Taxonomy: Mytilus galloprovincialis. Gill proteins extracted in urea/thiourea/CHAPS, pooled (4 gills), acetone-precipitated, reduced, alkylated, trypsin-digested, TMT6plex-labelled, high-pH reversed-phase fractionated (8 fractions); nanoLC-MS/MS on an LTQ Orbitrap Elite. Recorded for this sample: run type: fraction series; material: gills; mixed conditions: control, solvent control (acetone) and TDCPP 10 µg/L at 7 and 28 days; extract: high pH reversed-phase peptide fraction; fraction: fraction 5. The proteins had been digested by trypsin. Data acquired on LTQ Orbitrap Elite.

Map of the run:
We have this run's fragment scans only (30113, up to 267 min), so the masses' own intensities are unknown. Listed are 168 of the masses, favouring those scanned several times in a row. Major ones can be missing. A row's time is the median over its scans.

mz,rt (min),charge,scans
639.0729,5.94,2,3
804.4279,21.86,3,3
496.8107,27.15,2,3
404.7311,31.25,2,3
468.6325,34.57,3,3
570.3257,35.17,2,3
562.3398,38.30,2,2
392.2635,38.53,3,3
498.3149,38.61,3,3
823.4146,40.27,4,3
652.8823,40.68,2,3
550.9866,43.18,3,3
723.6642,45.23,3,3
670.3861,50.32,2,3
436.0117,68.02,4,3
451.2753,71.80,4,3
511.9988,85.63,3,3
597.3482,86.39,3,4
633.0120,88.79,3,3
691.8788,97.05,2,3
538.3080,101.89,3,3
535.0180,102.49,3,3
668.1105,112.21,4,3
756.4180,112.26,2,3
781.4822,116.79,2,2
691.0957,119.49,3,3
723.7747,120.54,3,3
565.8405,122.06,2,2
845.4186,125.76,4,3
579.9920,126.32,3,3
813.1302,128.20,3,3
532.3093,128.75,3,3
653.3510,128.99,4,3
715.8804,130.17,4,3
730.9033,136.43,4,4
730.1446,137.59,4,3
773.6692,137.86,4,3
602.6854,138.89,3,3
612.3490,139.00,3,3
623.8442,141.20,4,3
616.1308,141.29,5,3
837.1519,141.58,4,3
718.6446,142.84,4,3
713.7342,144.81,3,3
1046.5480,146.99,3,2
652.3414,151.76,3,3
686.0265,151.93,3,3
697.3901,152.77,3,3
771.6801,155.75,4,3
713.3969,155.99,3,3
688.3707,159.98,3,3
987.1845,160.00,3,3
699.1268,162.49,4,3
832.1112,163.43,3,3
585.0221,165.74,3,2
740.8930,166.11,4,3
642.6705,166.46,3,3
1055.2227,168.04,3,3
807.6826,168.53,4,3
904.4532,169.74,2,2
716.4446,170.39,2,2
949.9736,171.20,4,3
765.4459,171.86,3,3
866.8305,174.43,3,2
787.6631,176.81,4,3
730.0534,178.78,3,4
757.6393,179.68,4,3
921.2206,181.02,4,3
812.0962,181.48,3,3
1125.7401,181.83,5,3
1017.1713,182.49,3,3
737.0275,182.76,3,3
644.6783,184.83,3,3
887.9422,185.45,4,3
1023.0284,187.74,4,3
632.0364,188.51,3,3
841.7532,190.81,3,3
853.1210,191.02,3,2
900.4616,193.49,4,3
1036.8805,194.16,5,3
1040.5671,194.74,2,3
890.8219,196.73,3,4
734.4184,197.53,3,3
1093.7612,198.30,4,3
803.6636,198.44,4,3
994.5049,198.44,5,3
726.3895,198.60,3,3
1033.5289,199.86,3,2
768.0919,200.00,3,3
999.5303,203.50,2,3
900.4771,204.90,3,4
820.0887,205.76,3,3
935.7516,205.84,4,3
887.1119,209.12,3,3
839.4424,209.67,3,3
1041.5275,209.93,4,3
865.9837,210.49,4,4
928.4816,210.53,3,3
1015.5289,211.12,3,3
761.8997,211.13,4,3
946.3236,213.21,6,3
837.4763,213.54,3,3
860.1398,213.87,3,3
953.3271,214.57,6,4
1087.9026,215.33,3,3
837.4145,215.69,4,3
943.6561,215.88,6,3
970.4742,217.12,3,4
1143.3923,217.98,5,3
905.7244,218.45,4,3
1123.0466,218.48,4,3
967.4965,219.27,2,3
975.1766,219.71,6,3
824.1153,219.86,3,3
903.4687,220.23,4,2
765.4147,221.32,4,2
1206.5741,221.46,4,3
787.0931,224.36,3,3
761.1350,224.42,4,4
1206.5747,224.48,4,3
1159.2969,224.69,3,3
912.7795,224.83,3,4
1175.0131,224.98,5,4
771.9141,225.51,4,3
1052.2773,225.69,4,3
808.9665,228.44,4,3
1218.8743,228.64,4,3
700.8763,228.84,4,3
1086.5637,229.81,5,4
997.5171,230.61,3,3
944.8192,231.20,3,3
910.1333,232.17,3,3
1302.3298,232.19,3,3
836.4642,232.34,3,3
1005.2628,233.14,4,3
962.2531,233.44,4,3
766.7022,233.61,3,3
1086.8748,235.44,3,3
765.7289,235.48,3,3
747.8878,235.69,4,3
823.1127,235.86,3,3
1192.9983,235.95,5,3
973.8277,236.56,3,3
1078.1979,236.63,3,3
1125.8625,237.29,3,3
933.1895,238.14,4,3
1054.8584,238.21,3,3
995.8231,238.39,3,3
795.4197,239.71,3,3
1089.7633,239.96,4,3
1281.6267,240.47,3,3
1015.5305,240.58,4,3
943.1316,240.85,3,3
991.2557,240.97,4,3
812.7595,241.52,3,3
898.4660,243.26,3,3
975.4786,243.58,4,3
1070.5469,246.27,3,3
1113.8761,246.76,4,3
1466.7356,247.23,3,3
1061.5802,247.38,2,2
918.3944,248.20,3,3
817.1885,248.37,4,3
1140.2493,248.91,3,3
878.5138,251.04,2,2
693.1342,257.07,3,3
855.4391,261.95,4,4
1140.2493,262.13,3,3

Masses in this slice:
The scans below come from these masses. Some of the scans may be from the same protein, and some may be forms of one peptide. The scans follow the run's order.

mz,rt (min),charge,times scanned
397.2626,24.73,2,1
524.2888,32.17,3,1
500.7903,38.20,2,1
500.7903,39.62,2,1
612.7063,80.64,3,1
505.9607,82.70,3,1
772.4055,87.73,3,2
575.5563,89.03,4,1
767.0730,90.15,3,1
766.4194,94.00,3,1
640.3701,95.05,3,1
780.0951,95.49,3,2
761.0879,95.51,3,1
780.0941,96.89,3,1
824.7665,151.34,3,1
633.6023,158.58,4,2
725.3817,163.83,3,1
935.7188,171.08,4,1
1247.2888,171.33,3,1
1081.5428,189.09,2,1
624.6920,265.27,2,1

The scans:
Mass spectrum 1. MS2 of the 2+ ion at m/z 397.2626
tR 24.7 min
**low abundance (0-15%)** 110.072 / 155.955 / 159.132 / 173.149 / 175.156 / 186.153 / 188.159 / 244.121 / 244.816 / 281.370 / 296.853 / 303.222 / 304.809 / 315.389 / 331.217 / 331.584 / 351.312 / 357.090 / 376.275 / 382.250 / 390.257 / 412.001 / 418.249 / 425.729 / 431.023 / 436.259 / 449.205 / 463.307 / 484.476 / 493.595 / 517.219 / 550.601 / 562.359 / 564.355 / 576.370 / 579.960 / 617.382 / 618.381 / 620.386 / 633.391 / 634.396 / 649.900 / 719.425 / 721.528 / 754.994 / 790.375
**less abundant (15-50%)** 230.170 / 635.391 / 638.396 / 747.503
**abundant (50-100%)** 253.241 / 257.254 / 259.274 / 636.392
Peptide call: unknown

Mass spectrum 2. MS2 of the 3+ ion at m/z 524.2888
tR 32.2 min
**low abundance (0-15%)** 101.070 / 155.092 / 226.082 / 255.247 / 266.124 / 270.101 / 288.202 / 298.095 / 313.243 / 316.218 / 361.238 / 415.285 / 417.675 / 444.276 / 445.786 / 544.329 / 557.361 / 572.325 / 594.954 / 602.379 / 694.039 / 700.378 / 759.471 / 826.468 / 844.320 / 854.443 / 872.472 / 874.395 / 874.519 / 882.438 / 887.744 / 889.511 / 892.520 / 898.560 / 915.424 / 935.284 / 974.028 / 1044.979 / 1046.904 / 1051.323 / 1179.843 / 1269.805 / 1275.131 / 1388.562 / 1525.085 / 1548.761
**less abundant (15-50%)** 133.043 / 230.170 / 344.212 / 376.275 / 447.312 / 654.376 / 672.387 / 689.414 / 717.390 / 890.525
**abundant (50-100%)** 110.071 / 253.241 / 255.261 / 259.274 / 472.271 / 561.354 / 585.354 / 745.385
Peptide call: [TMT6plex]-NQIC[Carbamidomethyl]HQNAK[TMT6plex]
Posterior probability: 99%
Peak labels:
376.275	y1
447.312	y2
561.354	y3
689.414	y4
826.468	y5
344.212	b1
472.271	b2
585.354	b3
745.385	b4
882.438	b5
544.329	y3-NH3
672.387	y4-NH3
316.218	a1
444.276	a2
557.361	a3
717.390	a4
854.443	a5
266.124	HQ internal
270.101	C[Carbamidomethyl]H-CO internal
298.095	C[Carbamidomethyl]H internal
101.070	Imm-Q
110.071	Imm-H
133.043	Imm-C(cam)
230.170	tag ion

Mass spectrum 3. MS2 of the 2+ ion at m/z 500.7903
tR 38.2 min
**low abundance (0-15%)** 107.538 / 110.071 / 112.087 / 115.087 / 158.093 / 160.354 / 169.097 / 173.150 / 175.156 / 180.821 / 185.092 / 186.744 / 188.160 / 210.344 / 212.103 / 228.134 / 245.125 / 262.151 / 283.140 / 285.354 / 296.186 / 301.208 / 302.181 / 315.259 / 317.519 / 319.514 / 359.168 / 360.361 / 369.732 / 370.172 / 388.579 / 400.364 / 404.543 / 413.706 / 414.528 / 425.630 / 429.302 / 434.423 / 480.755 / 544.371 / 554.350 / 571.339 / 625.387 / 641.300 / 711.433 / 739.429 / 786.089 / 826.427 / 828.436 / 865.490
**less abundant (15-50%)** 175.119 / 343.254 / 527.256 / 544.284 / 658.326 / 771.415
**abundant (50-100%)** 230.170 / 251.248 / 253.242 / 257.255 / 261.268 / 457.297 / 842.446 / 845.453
Peptide call: [TMT6plex]-LNPANSR
Posterior probability: 85%
Alternatives: something else - 15%
Peak labels:
175.119	y1
262.151	y2
544.284	y5
658.326	y6
343.254	b1
457.297	b2
554.350	b3
625.387	b4
739.429	b5
158.093	y1-NH3
245.125	y2-NH3
359.168	y3-NH3
527.256	y5-NH3
641.300	y6-NH3
315.259	a1
429.302	a2
711.433	a5
283.140	NPA internal
370.172	PANS internal
112.087	Imm-R-NH3
230.170	tag ion

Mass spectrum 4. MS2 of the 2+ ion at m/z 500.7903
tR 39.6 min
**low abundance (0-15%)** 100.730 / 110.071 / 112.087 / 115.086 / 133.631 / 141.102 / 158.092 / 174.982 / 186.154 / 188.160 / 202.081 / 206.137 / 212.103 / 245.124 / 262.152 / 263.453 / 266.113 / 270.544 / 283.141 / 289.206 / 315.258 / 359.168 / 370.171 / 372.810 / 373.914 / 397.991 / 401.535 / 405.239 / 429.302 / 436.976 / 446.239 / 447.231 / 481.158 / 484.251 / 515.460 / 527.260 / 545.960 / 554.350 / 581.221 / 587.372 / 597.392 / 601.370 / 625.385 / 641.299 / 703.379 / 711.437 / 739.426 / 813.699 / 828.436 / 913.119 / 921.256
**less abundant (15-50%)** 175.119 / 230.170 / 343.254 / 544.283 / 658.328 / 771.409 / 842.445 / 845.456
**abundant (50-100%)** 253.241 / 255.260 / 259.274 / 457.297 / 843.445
Same precursor as scan 3. Recurring here: scan 3's b2, b3, b4, b5, y1, y2, y5 and y6.
Peptide call: [TMT6plex]-LNPANSR
Posterior probability: 90%
Peak labels:
175.119	y1
262.152	y2
447.231	y4
544.283	y5
658.328	y6
343.254	b1
457.297	b2
554.350	b3
625.385	b4
739.426	b5
158.092	y1-NH3
245.124	y2-NH3
359.168	y3-NH3
527.260	y5-NH3
641.299	y6-NH3
315.258	a1
429.302	a2
597.392	a4
711.437	a5
283.141	NPA internal
370.171	PANS internal
112.087	Imm-R-NH3
230.170	tag ion

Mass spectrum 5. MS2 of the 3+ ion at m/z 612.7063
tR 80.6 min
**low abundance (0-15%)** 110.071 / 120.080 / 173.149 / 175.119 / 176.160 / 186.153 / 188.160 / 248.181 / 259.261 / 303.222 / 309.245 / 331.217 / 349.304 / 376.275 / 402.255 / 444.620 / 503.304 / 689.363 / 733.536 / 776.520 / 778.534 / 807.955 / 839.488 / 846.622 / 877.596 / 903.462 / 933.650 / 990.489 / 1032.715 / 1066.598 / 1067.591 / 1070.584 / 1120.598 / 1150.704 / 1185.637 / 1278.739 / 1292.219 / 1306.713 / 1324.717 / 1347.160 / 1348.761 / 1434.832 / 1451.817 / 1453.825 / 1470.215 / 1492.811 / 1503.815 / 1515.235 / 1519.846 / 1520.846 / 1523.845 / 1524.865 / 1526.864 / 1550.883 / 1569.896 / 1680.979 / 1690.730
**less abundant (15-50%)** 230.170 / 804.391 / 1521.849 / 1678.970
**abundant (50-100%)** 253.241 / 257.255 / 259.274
Peptide call: [TMT6plex]-TATGEDVSLK[TMT6plex]K[TMT6plex]
Posterior probability: 99%
Peak labels:
376.275	y1
733.536	y2
846.622	y3
933.650	y4
1032.715	y5
1434.832	y9
331.217	b1
402.255	b2
503.304	b3
689.363	b5
804.391	b6
903.462	b7
990.489	b8
303.222	a1
230.170	tag ion

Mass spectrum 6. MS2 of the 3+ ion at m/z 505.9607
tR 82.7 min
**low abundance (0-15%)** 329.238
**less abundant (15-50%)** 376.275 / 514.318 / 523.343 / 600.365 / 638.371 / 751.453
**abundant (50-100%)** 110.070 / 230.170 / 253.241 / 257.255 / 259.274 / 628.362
Peptide call: [TMT6plex]-VANNHIDFK[TMT6plex]
Posterior probability: 99%
Peak labels:
376.275	y1
523.343	y2
638.371	y3
751.453	y4
329.238	b1
514.318	b3
628.362	b4
600.365	a4
110.070	Imm-H
230.170	tag ion

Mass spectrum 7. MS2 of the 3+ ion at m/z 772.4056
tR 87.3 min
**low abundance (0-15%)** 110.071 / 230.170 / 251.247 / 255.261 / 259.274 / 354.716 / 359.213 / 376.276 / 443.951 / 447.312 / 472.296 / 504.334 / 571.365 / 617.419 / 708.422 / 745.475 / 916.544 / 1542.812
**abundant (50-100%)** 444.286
Peptide call: [TMT6plex]-EIVHM[Oxidation]QAGQC[Carbamidomethyl]GNQIGAK[TMT6plex]
Posterior probability: 99%
Peak labels:
376.276	y1
447.312	y2
504.334	y3
617.419	y4
745.475	y5
916.544	y7
359.213	b1
472.296	b2
571.365	b3
708.422	b4
354.716	b4^2
110.071	Imm-H
230.170	tag ion

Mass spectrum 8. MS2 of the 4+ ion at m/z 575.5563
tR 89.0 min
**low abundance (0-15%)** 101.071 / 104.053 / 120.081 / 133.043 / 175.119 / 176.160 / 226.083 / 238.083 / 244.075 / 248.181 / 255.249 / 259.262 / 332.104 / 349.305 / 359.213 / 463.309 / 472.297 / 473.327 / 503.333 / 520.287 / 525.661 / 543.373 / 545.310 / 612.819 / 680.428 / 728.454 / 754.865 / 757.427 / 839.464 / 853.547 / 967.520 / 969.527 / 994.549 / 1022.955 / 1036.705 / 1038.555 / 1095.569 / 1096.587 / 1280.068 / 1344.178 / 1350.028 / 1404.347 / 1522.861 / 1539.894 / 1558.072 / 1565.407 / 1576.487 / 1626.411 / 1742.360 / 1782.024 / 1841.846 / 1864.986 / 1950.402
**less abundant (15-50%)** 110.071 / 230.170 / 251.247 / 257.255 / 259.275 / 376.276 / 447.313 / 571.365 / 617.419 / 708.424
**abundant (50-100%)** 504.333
Against scan 7, the neutral mass is about 16.00 Da lighter. The peaks in common include scan 7's b1, b2, b3, b4, y1, y2, y3 and y4.
Peptide call: [TMT6plex]-EIVHMQAGQC[Carbamidomethyl]GNQIGAK[TMT6plex]
Posterior probability: 99%
Peak labels:
376.276	y1
447.313	y2
504.333	y3
617.419	y4
359.213	b1
472.297	b2
571.365	b3
708.424	b4
839.464	b5
967.520	b6
1038.555	b7
728.454	y5-NH3
543.373	a3
680.428	a4
332.104	C[Carbamidomethyl]GN internal
101.071	Imm-Q
104.053	Imm-M
110.071	Imm-H
133.043	Imm-C(cam)
230.170	tag ion

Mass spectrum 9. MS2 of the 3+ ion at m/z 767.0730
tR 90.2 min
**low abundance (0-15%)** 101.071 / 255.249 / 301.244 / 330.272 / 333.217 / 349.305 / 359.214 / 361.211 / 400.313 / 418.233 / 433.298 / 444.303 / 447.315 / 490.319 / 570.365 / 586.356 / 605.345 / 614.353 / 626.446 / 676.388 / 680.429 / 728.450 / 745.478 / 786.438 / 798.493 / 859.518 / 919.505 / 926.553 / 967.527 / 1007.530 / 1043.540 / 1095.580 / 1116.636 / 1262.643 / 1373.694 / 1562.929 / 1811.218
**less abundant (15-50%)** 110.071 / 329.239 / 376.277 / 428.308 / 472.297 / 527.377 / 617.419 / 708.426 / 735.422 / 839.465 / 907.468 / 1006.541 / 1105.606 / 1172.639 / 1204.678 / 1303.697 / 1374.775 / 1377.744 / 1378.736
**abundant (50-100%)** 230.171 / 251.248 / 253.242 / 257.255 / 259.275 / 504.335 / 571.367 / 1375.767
Same neutral mass as scan 8, in a different charge state. Shared peaks include that scan's b3, b4, b5, b6, y1, y2, y3 and y4.
Peptide call: [TMT6plex]-EIVHMQAGQC[Carbamidomethyl]GNQIGAK[TMT6plex]
Posterior probability: 99%
Peak labels:
376.277	y1
447.315	y2
504.335	y3
617.419	y4
745.478	y5
859.518	y6
359.214	b1
472.297	b2
571.367	b3
708.426	b4
839.465	b5
967.527	b6
1095.580	b8
728.450	y5-NH3
444.303	a2
680.429	a4
101.071	Imm-Q
110.071	Imm-H
230.171	tag ion
Apparently also in the isolation window: [TMT6plex]-MGPVTAAADNK[TMT6plex]/2 at m/z 766.93, with b2 418.233, y2 490.319, y3 605.345, b4 614.353, y4 676.388, b6 786.438, y7 919.505, b9 1043.540

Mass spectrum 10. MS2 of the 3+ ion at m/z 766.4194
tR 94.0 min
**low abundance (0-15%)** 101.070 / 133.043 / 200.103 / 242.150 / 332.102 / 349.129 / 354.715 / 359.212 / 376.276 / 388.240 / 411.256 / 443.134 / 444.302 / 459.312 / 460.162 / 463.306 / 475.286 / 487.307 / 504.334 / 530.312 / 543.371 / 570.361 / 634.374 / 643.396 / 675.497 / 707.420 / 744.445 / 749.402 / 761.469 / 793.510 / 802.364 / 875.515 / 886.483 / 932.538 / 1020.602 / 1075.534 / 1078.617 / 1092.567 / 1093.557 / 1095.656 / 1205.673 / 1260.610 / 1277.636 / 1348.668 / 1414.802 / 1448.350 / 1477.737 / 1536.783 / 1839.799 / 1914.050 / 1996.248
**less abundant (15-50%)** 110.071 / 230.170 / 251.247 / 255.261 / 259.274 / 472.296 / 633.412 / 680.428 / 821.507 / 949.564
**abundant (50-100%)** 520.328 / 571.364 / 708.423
Peptide call: [TMT6plex]-EIVHIQAGQC[Carbamidomethyl]GNQIGSK[TMT6plex]
Posterior probability: 99%
Peak labels:
376.276	y1
463.306	y2
520.328	y3
633.412	y4
761.469	y5
875.515	y6
932.538	y7
1092.567	y8
1277.636	y10
359.212	b1
472.296	b2
571.364	b3
708.423	b4
354.715	b4^2
821.507	b5
411.256	b5^2
949.564	b6
475.286	b6^2
1020.602	b7
1205.673	b9
1536.783	b12
744.445	y5-NH3
1075.534	y8-NH3
1260.610	y10-NH3
530.312	b8-H2O^2
444.302	a2
543.371	a3
680.428	a4
793.510	a5
200.103	QA internal
242.150	IQ internal
332.102	C[Carbamidomethyl]GN internal
460.162	QC[Carbamidomethyl]GN internal
101.070	Imm-Q
110.071	Imm-H
133.043	Imm-C(cam)
230.170	tag ion

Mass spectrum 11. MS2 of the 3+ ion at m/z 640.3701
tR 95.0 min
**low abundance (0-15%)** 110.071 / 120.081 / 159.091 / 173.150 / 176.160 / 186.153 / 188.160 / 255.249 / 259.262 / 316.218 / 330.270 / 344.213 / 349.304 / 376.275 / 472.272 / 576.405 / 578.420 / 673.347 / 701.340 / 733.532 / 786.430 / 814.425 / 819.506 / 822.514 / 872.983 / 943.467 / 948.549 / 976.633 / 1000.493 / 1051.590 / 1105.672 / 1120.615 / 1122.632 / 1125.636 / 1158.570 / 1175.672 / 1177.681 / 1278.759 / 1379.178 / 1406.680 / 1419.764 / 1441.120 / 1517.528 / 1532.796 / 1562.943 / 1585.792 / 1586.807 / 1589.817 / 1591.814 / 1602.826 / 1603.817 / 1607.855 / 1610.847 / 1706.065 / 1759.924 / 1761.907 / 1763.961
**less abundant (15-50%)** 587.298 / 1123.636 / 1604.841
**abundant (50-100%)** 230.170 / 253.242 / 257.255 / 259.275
Peptide call: [TMT6plex]-NQDNLEGWK[TMT6plex]K[TMT6plex]
Posterior probability: 90%
Peak labels:
376.275	y1
733.532	y2
976.633	y4
1105.672	y5
344.213	b1
472.272	b2
587.298	b3
701.340	b4
814.425	b5
943.467	b6
1000.493	b7
316.218	a1
673.347	a4
786.430	a5
159.091	Imm-W
230.170	tag ion

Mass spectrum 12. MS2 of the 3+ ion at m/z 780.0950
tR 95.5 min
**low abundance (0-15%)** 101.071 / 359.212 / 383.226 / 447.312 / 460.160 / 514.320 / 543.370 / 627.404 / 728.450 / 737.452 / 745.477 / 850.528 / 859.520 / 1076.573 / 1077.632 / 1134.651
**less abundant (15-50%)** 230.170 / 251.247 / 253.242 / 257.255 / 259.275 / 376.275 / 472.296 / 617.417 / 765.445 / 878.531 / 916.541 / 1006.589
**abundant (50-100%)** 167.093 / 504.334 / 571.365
Peptide call: [TMT6plex]-EIVH[Carbamidomethyl]LQAGQC[Carbamidomethyl]GNQIGAK[TMT6plex]
Posterior probability: 45%
Alternatives: [TMT6plex]-EIVH[Carbamidomethyl]IQAGQC[Carbamidomethyl]GNQIGAK[TMT6plex] - 45%
Peak labels for the leading candidate:
376.275	y1
447.312	y2
504.334	y3
617.417	y4
745.477	y5
859.520	y6
916.541	y7
1076.573	y8
359.212	b1
472.296	b2
571.365	b3
765.445	b4
383.226	b4^2
878.531	b5
1006.589	b6
1077.632	b7
1134.651	b8
728.450	y5-NH3
543.370	a3
737.452	a4
850.528	a5
460.160	QC[Carbamidomethyl]GN internal
101.071	Imm-Q
230.170	tag ion

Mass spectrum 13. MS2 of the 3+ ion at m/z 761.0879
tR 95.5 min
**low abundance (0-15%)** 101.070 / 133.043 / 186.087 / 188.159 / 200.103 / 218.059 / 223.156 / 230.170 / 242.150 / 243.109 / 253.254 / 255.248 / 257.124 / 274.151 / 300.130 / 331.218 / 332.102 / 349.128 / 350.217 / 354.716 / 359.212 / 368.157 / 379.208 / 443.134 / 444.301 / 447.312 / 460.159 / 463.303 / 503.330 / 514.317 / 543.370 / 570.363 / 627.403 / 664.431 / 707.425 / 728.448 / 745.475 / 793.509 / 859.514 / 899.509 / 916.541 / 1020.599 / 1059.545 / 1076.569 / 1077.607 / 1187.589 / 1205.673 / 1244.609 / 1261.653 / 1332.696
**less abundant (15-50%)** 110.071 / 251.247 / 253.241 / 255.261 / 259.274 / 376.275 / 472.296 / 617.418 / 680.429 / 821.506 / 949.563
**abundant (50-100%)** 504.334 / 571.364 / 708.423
Peptide call: [TMT6plex]-EIVHLQAGQC[Carbamidomethyl]GNQIGAK[TMT6plex]
Posterior probability: 50%
Alternatives: [TMT6plex]-EIVHIQAGQC[Carbamidomethyl]GNQIGAK[TMT6plex] - 50%
Peak labels for the leading candidate:
376.275	y1
447.312	y2
504.334	y3
617.418	y4
745.475	y5
859.514	y6
916.541	y7
1076.569	y8
1261.653	y10
1332.696	y11
359.212	b1
472.296	b2
571.364	b3
708.423	b4
354.716	b4^2
821.506	b5
949.563	b6
1020.599	b7
1205.673	b9
728.448	y5-NH3
899.509	y7-NH3
1059.545	y8-NH3
331.218	a1
444.301	a2
543.370	a3
680.429	a4
793.509	a5
186.087	GQ internal
200.103	QA internal
218.059	C[Carbamidomethyl]G internal
242.150	LQ internal
243.109	NQ internal
257.124	QAG internal
300.130	GNQ internal
332.102	C[Carbamidomethyl]GN internal
350.217	IVH internal
379.208	HLQ internal
460.159	QC[Carbamidomethyl]GN internal
463.303	IVHL internal
101.070	Imm-Q
110.071	Imm-H
133.043	Imm-C(cam)
230.170	tag ion

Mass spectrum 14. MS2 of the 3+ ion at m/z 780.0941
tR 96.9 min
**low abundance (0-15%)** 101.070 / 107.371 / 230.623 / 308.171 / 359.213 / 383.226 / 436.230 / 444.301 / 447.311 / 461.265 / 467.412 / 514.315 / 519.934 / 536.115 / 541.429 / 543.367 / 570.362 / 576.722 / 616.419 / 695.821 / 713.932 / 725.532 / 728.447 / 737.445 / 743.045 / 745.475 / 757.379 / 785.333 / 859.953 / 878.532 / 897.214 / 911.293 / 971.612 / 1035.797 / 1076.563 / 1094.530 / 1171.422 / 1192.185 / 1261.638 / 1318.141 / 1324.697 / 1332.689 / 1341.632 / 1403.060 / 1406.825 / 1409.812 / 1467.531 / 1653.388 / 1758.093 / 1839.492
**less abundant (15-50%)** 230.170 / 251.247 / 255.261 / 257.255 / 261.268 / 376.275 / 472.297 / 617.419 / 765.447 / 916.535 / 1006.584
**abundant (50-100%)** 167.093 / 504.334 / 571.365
Peptide call: [TMT6plex]-EIVH[Carbamidomethyl]LQAGQC[Carbamidomethyl]GNQIGAK[TMT6plex]
Posterior probability: 45%
Alternatives: [TMT6plex]-EIVH[Carbamidomethyl]IQAGQC[Carbamidomethyl]GNQIGAK[TMT6plex] - 45%
Peak labels for the leading candidate:
376.275	y1
447.311	y2
504.334	y3
617.419	y4
745.475	y5
916.535	y7
1076.563	y8
1261.638	y10
1332.689	y11
359.213	b1
472.297	b2
571.365	b3
765.447	b4
383.226	b4^2
878.532	b5
1006.584	b6
728.447	y5-NH3
444.301	a2
543.367	a3
737.445	a4
308.171	H[Carbamidomethyl]L internal
436.230	H[Carbamidomethyl]LQ internal
101.070	Imm-Q
230.170	tag ion

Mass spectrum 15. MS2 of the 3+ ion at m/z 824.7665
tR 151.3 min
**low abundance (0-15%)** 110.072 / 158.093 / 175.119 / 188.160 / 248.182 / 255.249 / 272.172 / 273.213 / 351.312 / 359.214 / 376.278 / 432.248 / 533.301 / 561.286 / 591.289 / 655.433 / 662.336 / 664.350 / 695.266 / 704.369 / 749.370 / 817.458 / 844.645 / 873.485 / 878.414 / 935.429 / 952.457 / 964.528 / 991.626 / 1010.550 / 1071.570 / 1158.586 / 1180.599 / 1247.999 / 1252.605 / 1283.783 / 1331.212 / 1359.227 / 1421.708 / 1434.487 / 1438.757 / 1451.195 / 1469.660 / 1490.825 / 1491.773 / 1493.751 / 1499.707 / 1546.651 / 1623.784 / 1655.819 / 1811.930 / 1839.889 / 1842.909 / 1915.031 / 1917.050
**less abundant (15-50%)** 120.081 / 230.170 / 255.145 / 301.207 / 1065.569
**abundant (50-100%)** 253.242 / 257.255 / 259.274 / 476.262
Peptide call: [TMT6plex]-AMETSEGK[TMT6plex]DTFLIDGFPR
Posterior probability: 99%
Peak labels:
175.119	y1
272.172	y2
476.262	y4
591.289	y5
704.369	y6
817.458	y7
964.528	y8
1065.569	y9
1180.599	y10
301.207	b1
432.248	b2
561.286	b3
662.336	b4
749.370	b5
878.414	b6
935.429	b7
1655.819	b11
158.093	y1-NH3
255.145	y2-NH3
273.213	a1
533.301	a3
120.081	Imm-F
230.170	tag ion

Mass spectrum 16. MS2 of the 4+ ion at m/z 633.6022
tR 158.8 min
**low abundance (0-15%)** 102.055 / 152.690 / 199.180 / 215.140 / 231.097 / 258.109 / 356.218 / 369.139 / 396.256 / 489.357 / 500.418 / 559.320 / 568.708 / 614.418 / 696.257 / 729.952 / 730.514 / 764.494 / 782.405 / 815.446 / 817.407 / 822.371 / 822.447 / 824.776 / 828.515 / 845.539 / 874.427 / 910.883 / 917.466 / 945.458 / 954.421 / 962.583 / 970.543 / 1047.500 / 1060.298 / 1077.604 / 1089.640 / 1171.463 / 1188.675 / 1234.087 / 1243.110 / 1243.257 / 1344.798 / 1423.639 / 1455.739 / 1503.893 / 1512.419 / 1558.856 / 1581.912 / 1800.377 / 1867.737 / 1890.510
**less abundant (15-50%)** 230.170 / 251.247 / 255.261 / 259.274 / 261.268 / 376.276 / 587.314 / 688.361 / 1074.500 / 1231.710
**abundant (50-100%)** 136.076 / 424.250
Peptide call: [TMT6plex]-GHYTEGAELIDSALDVVRK[TMT6plex]
Posterior probability: 99%
Peak labels:
376.276	y1
730.514	y4
845.539	y5
1231.710	y9
1344.798	y10
424.250	b2
587.314	b3
688.361	b4
817.407	b5
874.427	b6
945.458	b7
1074.500	b8
614.418	y3-NH3
828.515	y5-NH3
396.256	a2
559.320	a3
917.466	a7
231.097	TE internal
258.109	EGA internal
356.218	ELI internal
102.055	Imm-E
136.076	Imm-Y
230.170	tag ion

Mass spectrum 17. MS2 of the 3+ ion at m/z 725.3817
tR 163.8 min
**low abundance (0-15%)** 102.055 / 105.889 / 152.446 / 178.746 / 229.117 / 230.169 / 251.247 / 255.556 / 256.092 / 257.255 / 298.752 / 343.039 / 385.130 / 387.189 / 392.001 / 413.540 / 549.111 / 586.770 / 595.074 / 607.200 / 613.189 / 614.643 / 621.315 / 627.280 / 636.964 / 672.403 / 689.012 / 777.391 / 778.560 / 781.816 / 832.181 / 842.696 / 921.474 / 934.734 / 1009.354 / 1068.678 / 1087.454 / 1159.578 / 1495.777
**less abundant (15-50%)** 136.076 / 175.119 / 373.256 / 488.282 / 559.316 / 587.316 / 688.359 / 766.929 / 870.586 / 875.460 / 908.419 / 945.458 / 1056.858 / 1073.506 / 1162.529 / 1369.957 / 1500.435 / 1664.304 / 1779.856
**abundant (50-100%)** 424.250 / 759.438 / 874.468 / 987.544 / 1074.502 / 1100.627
Compared with scan 16, this peptide measures about 357.26 Da lighter. The peaks in common include that scan's b2, b3, b4, b7 and b8. Moved by the same mass: scan 16's y4 to 373.256 (y3 here), y5 to 488.282 (y4 here), y9 to 874.468 (y8 here), y10 to 987.544 (y9 here).
Peptide call: [TMT6plex]-GHYTEGAELIDSALDVVR
Posterior probability: 99%
Peak labels:
175.119	y1
373.256	y3
488.282	y4
672.403	y6
759.438	y7
874.468	y8
987.544	y9
1100.627	y10
424.250	b2
587.316	b3
688.359	b4
945.458	b7
1074.502	b8
559.316	a3
229.117	ID internal
387.189	IDSA internal
102.055	Imm-E
136.076	Imm-Y
230.169	tag ion

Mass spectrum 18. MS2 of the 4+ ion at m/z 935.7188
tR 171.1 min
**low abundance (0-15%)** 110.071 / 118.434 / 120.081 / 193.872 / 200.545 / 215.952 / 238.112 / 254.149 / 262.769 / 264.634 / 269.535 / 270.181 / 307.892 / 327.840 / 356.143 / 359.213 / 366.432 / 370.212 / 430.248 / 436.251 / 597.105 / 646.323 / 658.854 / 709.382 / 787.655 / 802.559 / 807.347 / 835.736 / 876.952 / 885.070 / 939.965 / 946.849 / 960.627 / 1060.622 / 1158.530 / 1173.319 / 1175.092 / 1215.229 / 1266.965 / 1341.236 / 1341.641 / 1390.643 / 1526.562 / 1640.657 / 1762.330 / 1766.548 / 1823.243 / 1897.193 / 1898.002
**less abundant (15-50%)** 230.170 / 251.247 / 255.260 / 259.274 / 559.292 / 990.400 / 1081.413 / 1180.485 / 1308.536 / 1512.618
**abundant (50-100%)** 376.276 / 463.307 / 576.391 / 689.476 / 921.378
Peptide call: [TMT6plex]-EAESC[Carbamidomethyl]DC[Carbamidomethyl]VQGFQLTHSLGGGTGAGMGTLLISK[TMT6plex]
Posterior probability: 99%
Peak labels:
376.276	y1
463.307	y2
576.391	y3
689.476	y4
802.559	y5
960.627	y7
359.213	b1
430.248	b2
559.292	b3
646.323	b4
921.378	b6
1081.413	b7
1180.485	b8
1308.536	b9
1512.618	b11
110.071	Imm-H
120.081	Imm-F
230.170	tag ion

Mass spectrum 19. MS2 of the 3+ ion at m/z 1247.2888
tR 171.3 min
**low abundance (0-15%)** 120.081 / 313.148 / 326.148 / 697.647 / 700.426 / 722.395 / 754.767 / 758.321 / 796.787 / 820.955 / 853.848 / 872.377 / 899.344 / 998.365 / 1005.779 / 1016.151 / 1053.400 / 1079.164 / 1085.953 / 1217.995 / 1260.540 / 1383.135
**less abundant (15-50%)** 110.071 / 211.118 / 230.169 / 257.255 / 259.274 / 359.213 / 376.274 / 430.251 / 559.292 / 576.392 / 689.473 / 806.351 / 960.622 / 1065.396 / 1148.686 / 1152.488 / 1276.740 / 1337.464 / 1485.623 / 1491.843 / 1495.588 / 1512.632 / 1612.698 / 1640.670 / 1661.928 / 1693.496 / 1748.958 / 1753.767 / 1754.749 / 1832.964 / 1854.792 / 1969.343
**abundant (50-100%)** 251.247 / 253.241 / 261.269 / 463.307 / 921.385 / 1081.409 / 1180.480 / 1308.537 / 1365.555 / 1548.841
Same neutral mass as scan 18, at another charge and at about the same time. Shared peaks include that scan's b8, b9, b11, y1, y2, y3, y4 and y7.
Peptide call: [TMT6plex]-EAESC[Carbamidomethyl]DC[Carbamidomethyl]VQGFQLTHSLGGGTGAGMGTLLISK[TMT6plex]
Posterior probability: 99%
Peak labels:
376.274	y1
463.307	y2
576.392	y3
689.473	y4
960.622	y7
1148.686	y9
1276.740	y11
1491.843	y14
1548.841	y15
1661.928	y16
1748.958	y17
359.213	b1
430.251	b2
559.292	b3
806.351	b5
921.385	b6
1081.409	b7
1180.480	b8
1308.537	b9
1365.555	b10
1512.632	b11
1640.670	b12
1753.767	b13
1854.792	b14
1495.588	b11-NH3
1152.488	a8
1612.698	a12
326.148	THS internal
110.071	Imm-H
120.081	Imm-F
230.169	tag ion

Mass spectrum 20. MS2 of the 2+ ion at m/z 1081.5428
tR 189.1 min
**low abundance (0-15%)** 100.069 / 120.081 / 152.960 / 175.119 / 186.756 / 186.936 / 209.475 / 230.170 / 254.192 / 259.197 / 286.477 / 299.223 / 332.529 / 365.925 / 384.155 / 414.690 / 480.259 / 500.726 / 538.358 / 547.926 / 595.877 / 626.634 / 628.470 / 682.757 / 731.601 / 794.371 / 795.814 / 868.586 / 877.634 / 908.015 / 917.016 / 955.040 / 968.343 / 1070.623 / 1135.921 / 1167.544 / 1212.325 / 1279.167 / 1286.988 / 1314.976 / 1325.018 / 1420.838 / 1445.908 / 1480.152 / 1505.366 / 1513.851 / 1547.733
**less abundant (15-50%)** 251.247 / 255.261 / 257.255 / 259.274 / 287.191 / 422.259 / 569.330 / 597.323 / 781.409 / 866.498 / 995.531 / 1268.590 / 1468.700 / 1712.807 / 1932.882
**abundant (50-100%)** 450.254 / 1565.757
Peptide call: [TMT6plex]-GYFPSITLMEGGAETGFR
Posterior probability: 99%
Peak labels:
175.119	y1
480.259	y4
794.371	y8
1167.544	y11
1268.590	y12
1468.700	y14
1565.757	y15
287.191	b1
450.254	b2
597.323	b3
781.409	b5
995.531	b7
259.197	a1
422.259	a2
569.330	a3
120.081	Imm-F
230.170	tag ion

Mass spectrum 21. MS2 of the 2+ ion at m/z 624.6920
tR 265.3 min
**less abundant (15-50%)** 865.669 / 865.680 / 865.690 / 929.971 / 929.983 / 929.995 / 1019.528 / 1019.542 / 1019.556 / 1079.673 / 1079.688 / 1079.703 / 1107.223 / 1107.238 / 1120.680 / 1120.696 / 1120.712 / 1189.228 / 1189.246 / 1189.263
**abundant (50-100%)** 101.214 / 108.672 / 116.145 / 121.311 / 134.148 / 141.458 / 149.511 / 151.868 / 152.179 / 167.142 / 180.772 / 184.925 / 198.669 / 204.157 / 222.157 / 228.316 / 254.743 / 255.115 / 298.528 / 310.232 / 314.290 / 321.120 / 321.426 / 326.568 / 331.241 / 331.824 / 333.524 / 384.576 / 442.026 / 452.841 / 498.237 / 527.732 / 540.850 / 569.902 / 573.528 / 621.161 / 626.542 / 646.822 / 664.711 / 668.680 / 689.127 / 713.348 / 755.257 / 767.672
Peptide call: no confident match

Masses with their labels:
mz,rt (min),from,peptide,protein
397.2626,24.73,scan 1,unlabelled,-
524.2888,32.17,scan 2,[TMT6plex]-NQIC[Carbamidomethyl]HQNAK[TMT6plex],Zonadhesin (A0A8B6D481)
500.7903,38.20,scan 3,[TMT6plex]-LNPANSR,Zonadhesin (A0A8B6D481)
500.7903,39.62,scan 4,[TMT6plex]-LNPANSR,Zonadhesin (A0A8B6D481)
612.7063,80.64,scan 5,[TMT6plex]-TATGEDVSLK[TMT6plex]K[TMT6plex],Zonadhesin (A0A8B6D481)
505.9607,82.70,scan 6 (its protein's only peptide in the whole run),[TMT6plex]-VANNHIDFK[TMT6plex],poly(A)-specific ribonuclease (A0A8B6DQV4) (rests on one peptide)
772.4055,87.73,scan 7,[TMT6plex]-EIVHM[Oxidation]QAGQC[Carbamidomethyl]GNQIGAK[TMT6plex],a variant or close relative of Tubulin beta chain (A0A8B6EYF6)
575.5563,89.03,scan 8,[TMT6plex]-EIVHMQAGQC[Carbamidomethyl]GNQIGAK[TMT6plex],a variant or close relative of Tubulin beta chain (A0A8B6EYF6)
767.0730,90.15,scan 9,[TMT6plex]-EIVHMQAGQC[Carbamidomethyl]GNQIGAK[TMT6plex],a variant or close relative of Tubulin beta chain (A0A8B6EYF6)
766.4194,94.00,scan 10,[TMT6plex]-EIVHIQAGQC[Carbamidomethyl]GNQIGSK[TMT6plex],a variant or close relative of Tubulin beta chain (A0A8B6EYF6)
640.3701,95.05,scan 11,[TMT6plex]-NQDNLEGWK[TMT6plex]K[TMT6plex],UMP-CMP kinase (A0A8B6DMU9)
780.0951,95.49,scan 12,[TMT6plex]-EIVH[Carbamidomethyl]LQAGQC[Carbamidomethyl]GNQIGAK[TMT6plex] (I or L uncertain),Tubulin beta chain (A0A8B6EYF6)
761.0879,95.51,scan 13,[TMT6plex]-EIVHLQAGQC[Carbamidomethyl]GNQIGAK[TMT6plex] (I or L uncertain),Tubulin beta chain (A0A8B6EYF6)
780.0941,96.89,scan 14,[TMT6plex]-EIVH[Carbamidomethyl]LQAGQC[Carbamidomethyl]GNQIGAK[TMT6plex] (I or L uncertain),Tubulin beta chain (A0A8B6EYF6)
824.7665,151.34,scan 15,[TMT6plex]-AMETSEGK[TMT6plex]DTFLIDGFPR,UMP-CMP kinase (A0A8B6DMU9)
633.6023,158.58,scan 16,[TMT6plex]-GHYTEGAELIDSALDVVRK[TMT6plex],a variant or close relative of Tubulin beta chain (A0A8B6EYF6)
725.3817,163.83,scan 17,[TMT6plex]-GHYTEGAELIDSALDVVR,a variant or close relative of Tubulin beta chain (A0A8B6EYF6)
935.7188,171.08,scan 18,[TMT6plex]-EAESC[Carbamidomethyl]DC[Carbamidomethyl]VQGFQLTHSLGGGTGAGMGTLLISK[TMT6plex],a variant or close relative of Tubulin beta chain (A0A8B6EYF6)
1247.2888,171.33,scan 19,[TMT6plex]-EAESC[Carbamidomethyl]DC[Carbamidomethyl]VQGFQLTHSLGGGTGAGMGTLLISK[TMT6plex],a variant or close relative of Tubulin beta chain (A0A8B6EYF6)
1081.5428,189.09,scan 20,[TMT6plex]-GYFPSITLMEGGAETGFR,Actin-modulator (A0A8B6E885)
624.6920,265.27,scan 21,unlabelled,-

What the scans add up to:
- Scans 2, 3, 4 and 5: 3 peptides of Zonadhesin (MGAL_10B036615, A0A8B6D481). These scans cover residues 882-888, 1371-1381 and 1599-1607 of its 2485 residues.
- Scans 7, 8, 9, 10, 12, 13, 14, 16, 17, 18 and 19: 6 peptides of Tubulin beta chain (MGAL_10B065237, A0A8B6EYF6) or of its close relatives.
- Scans 11 and 15: 2 peptides of UMP-CMP kinase (MGAL_10B055101, A0A8B6DMU9). These scans cover residues 76-103 of its 194 residues.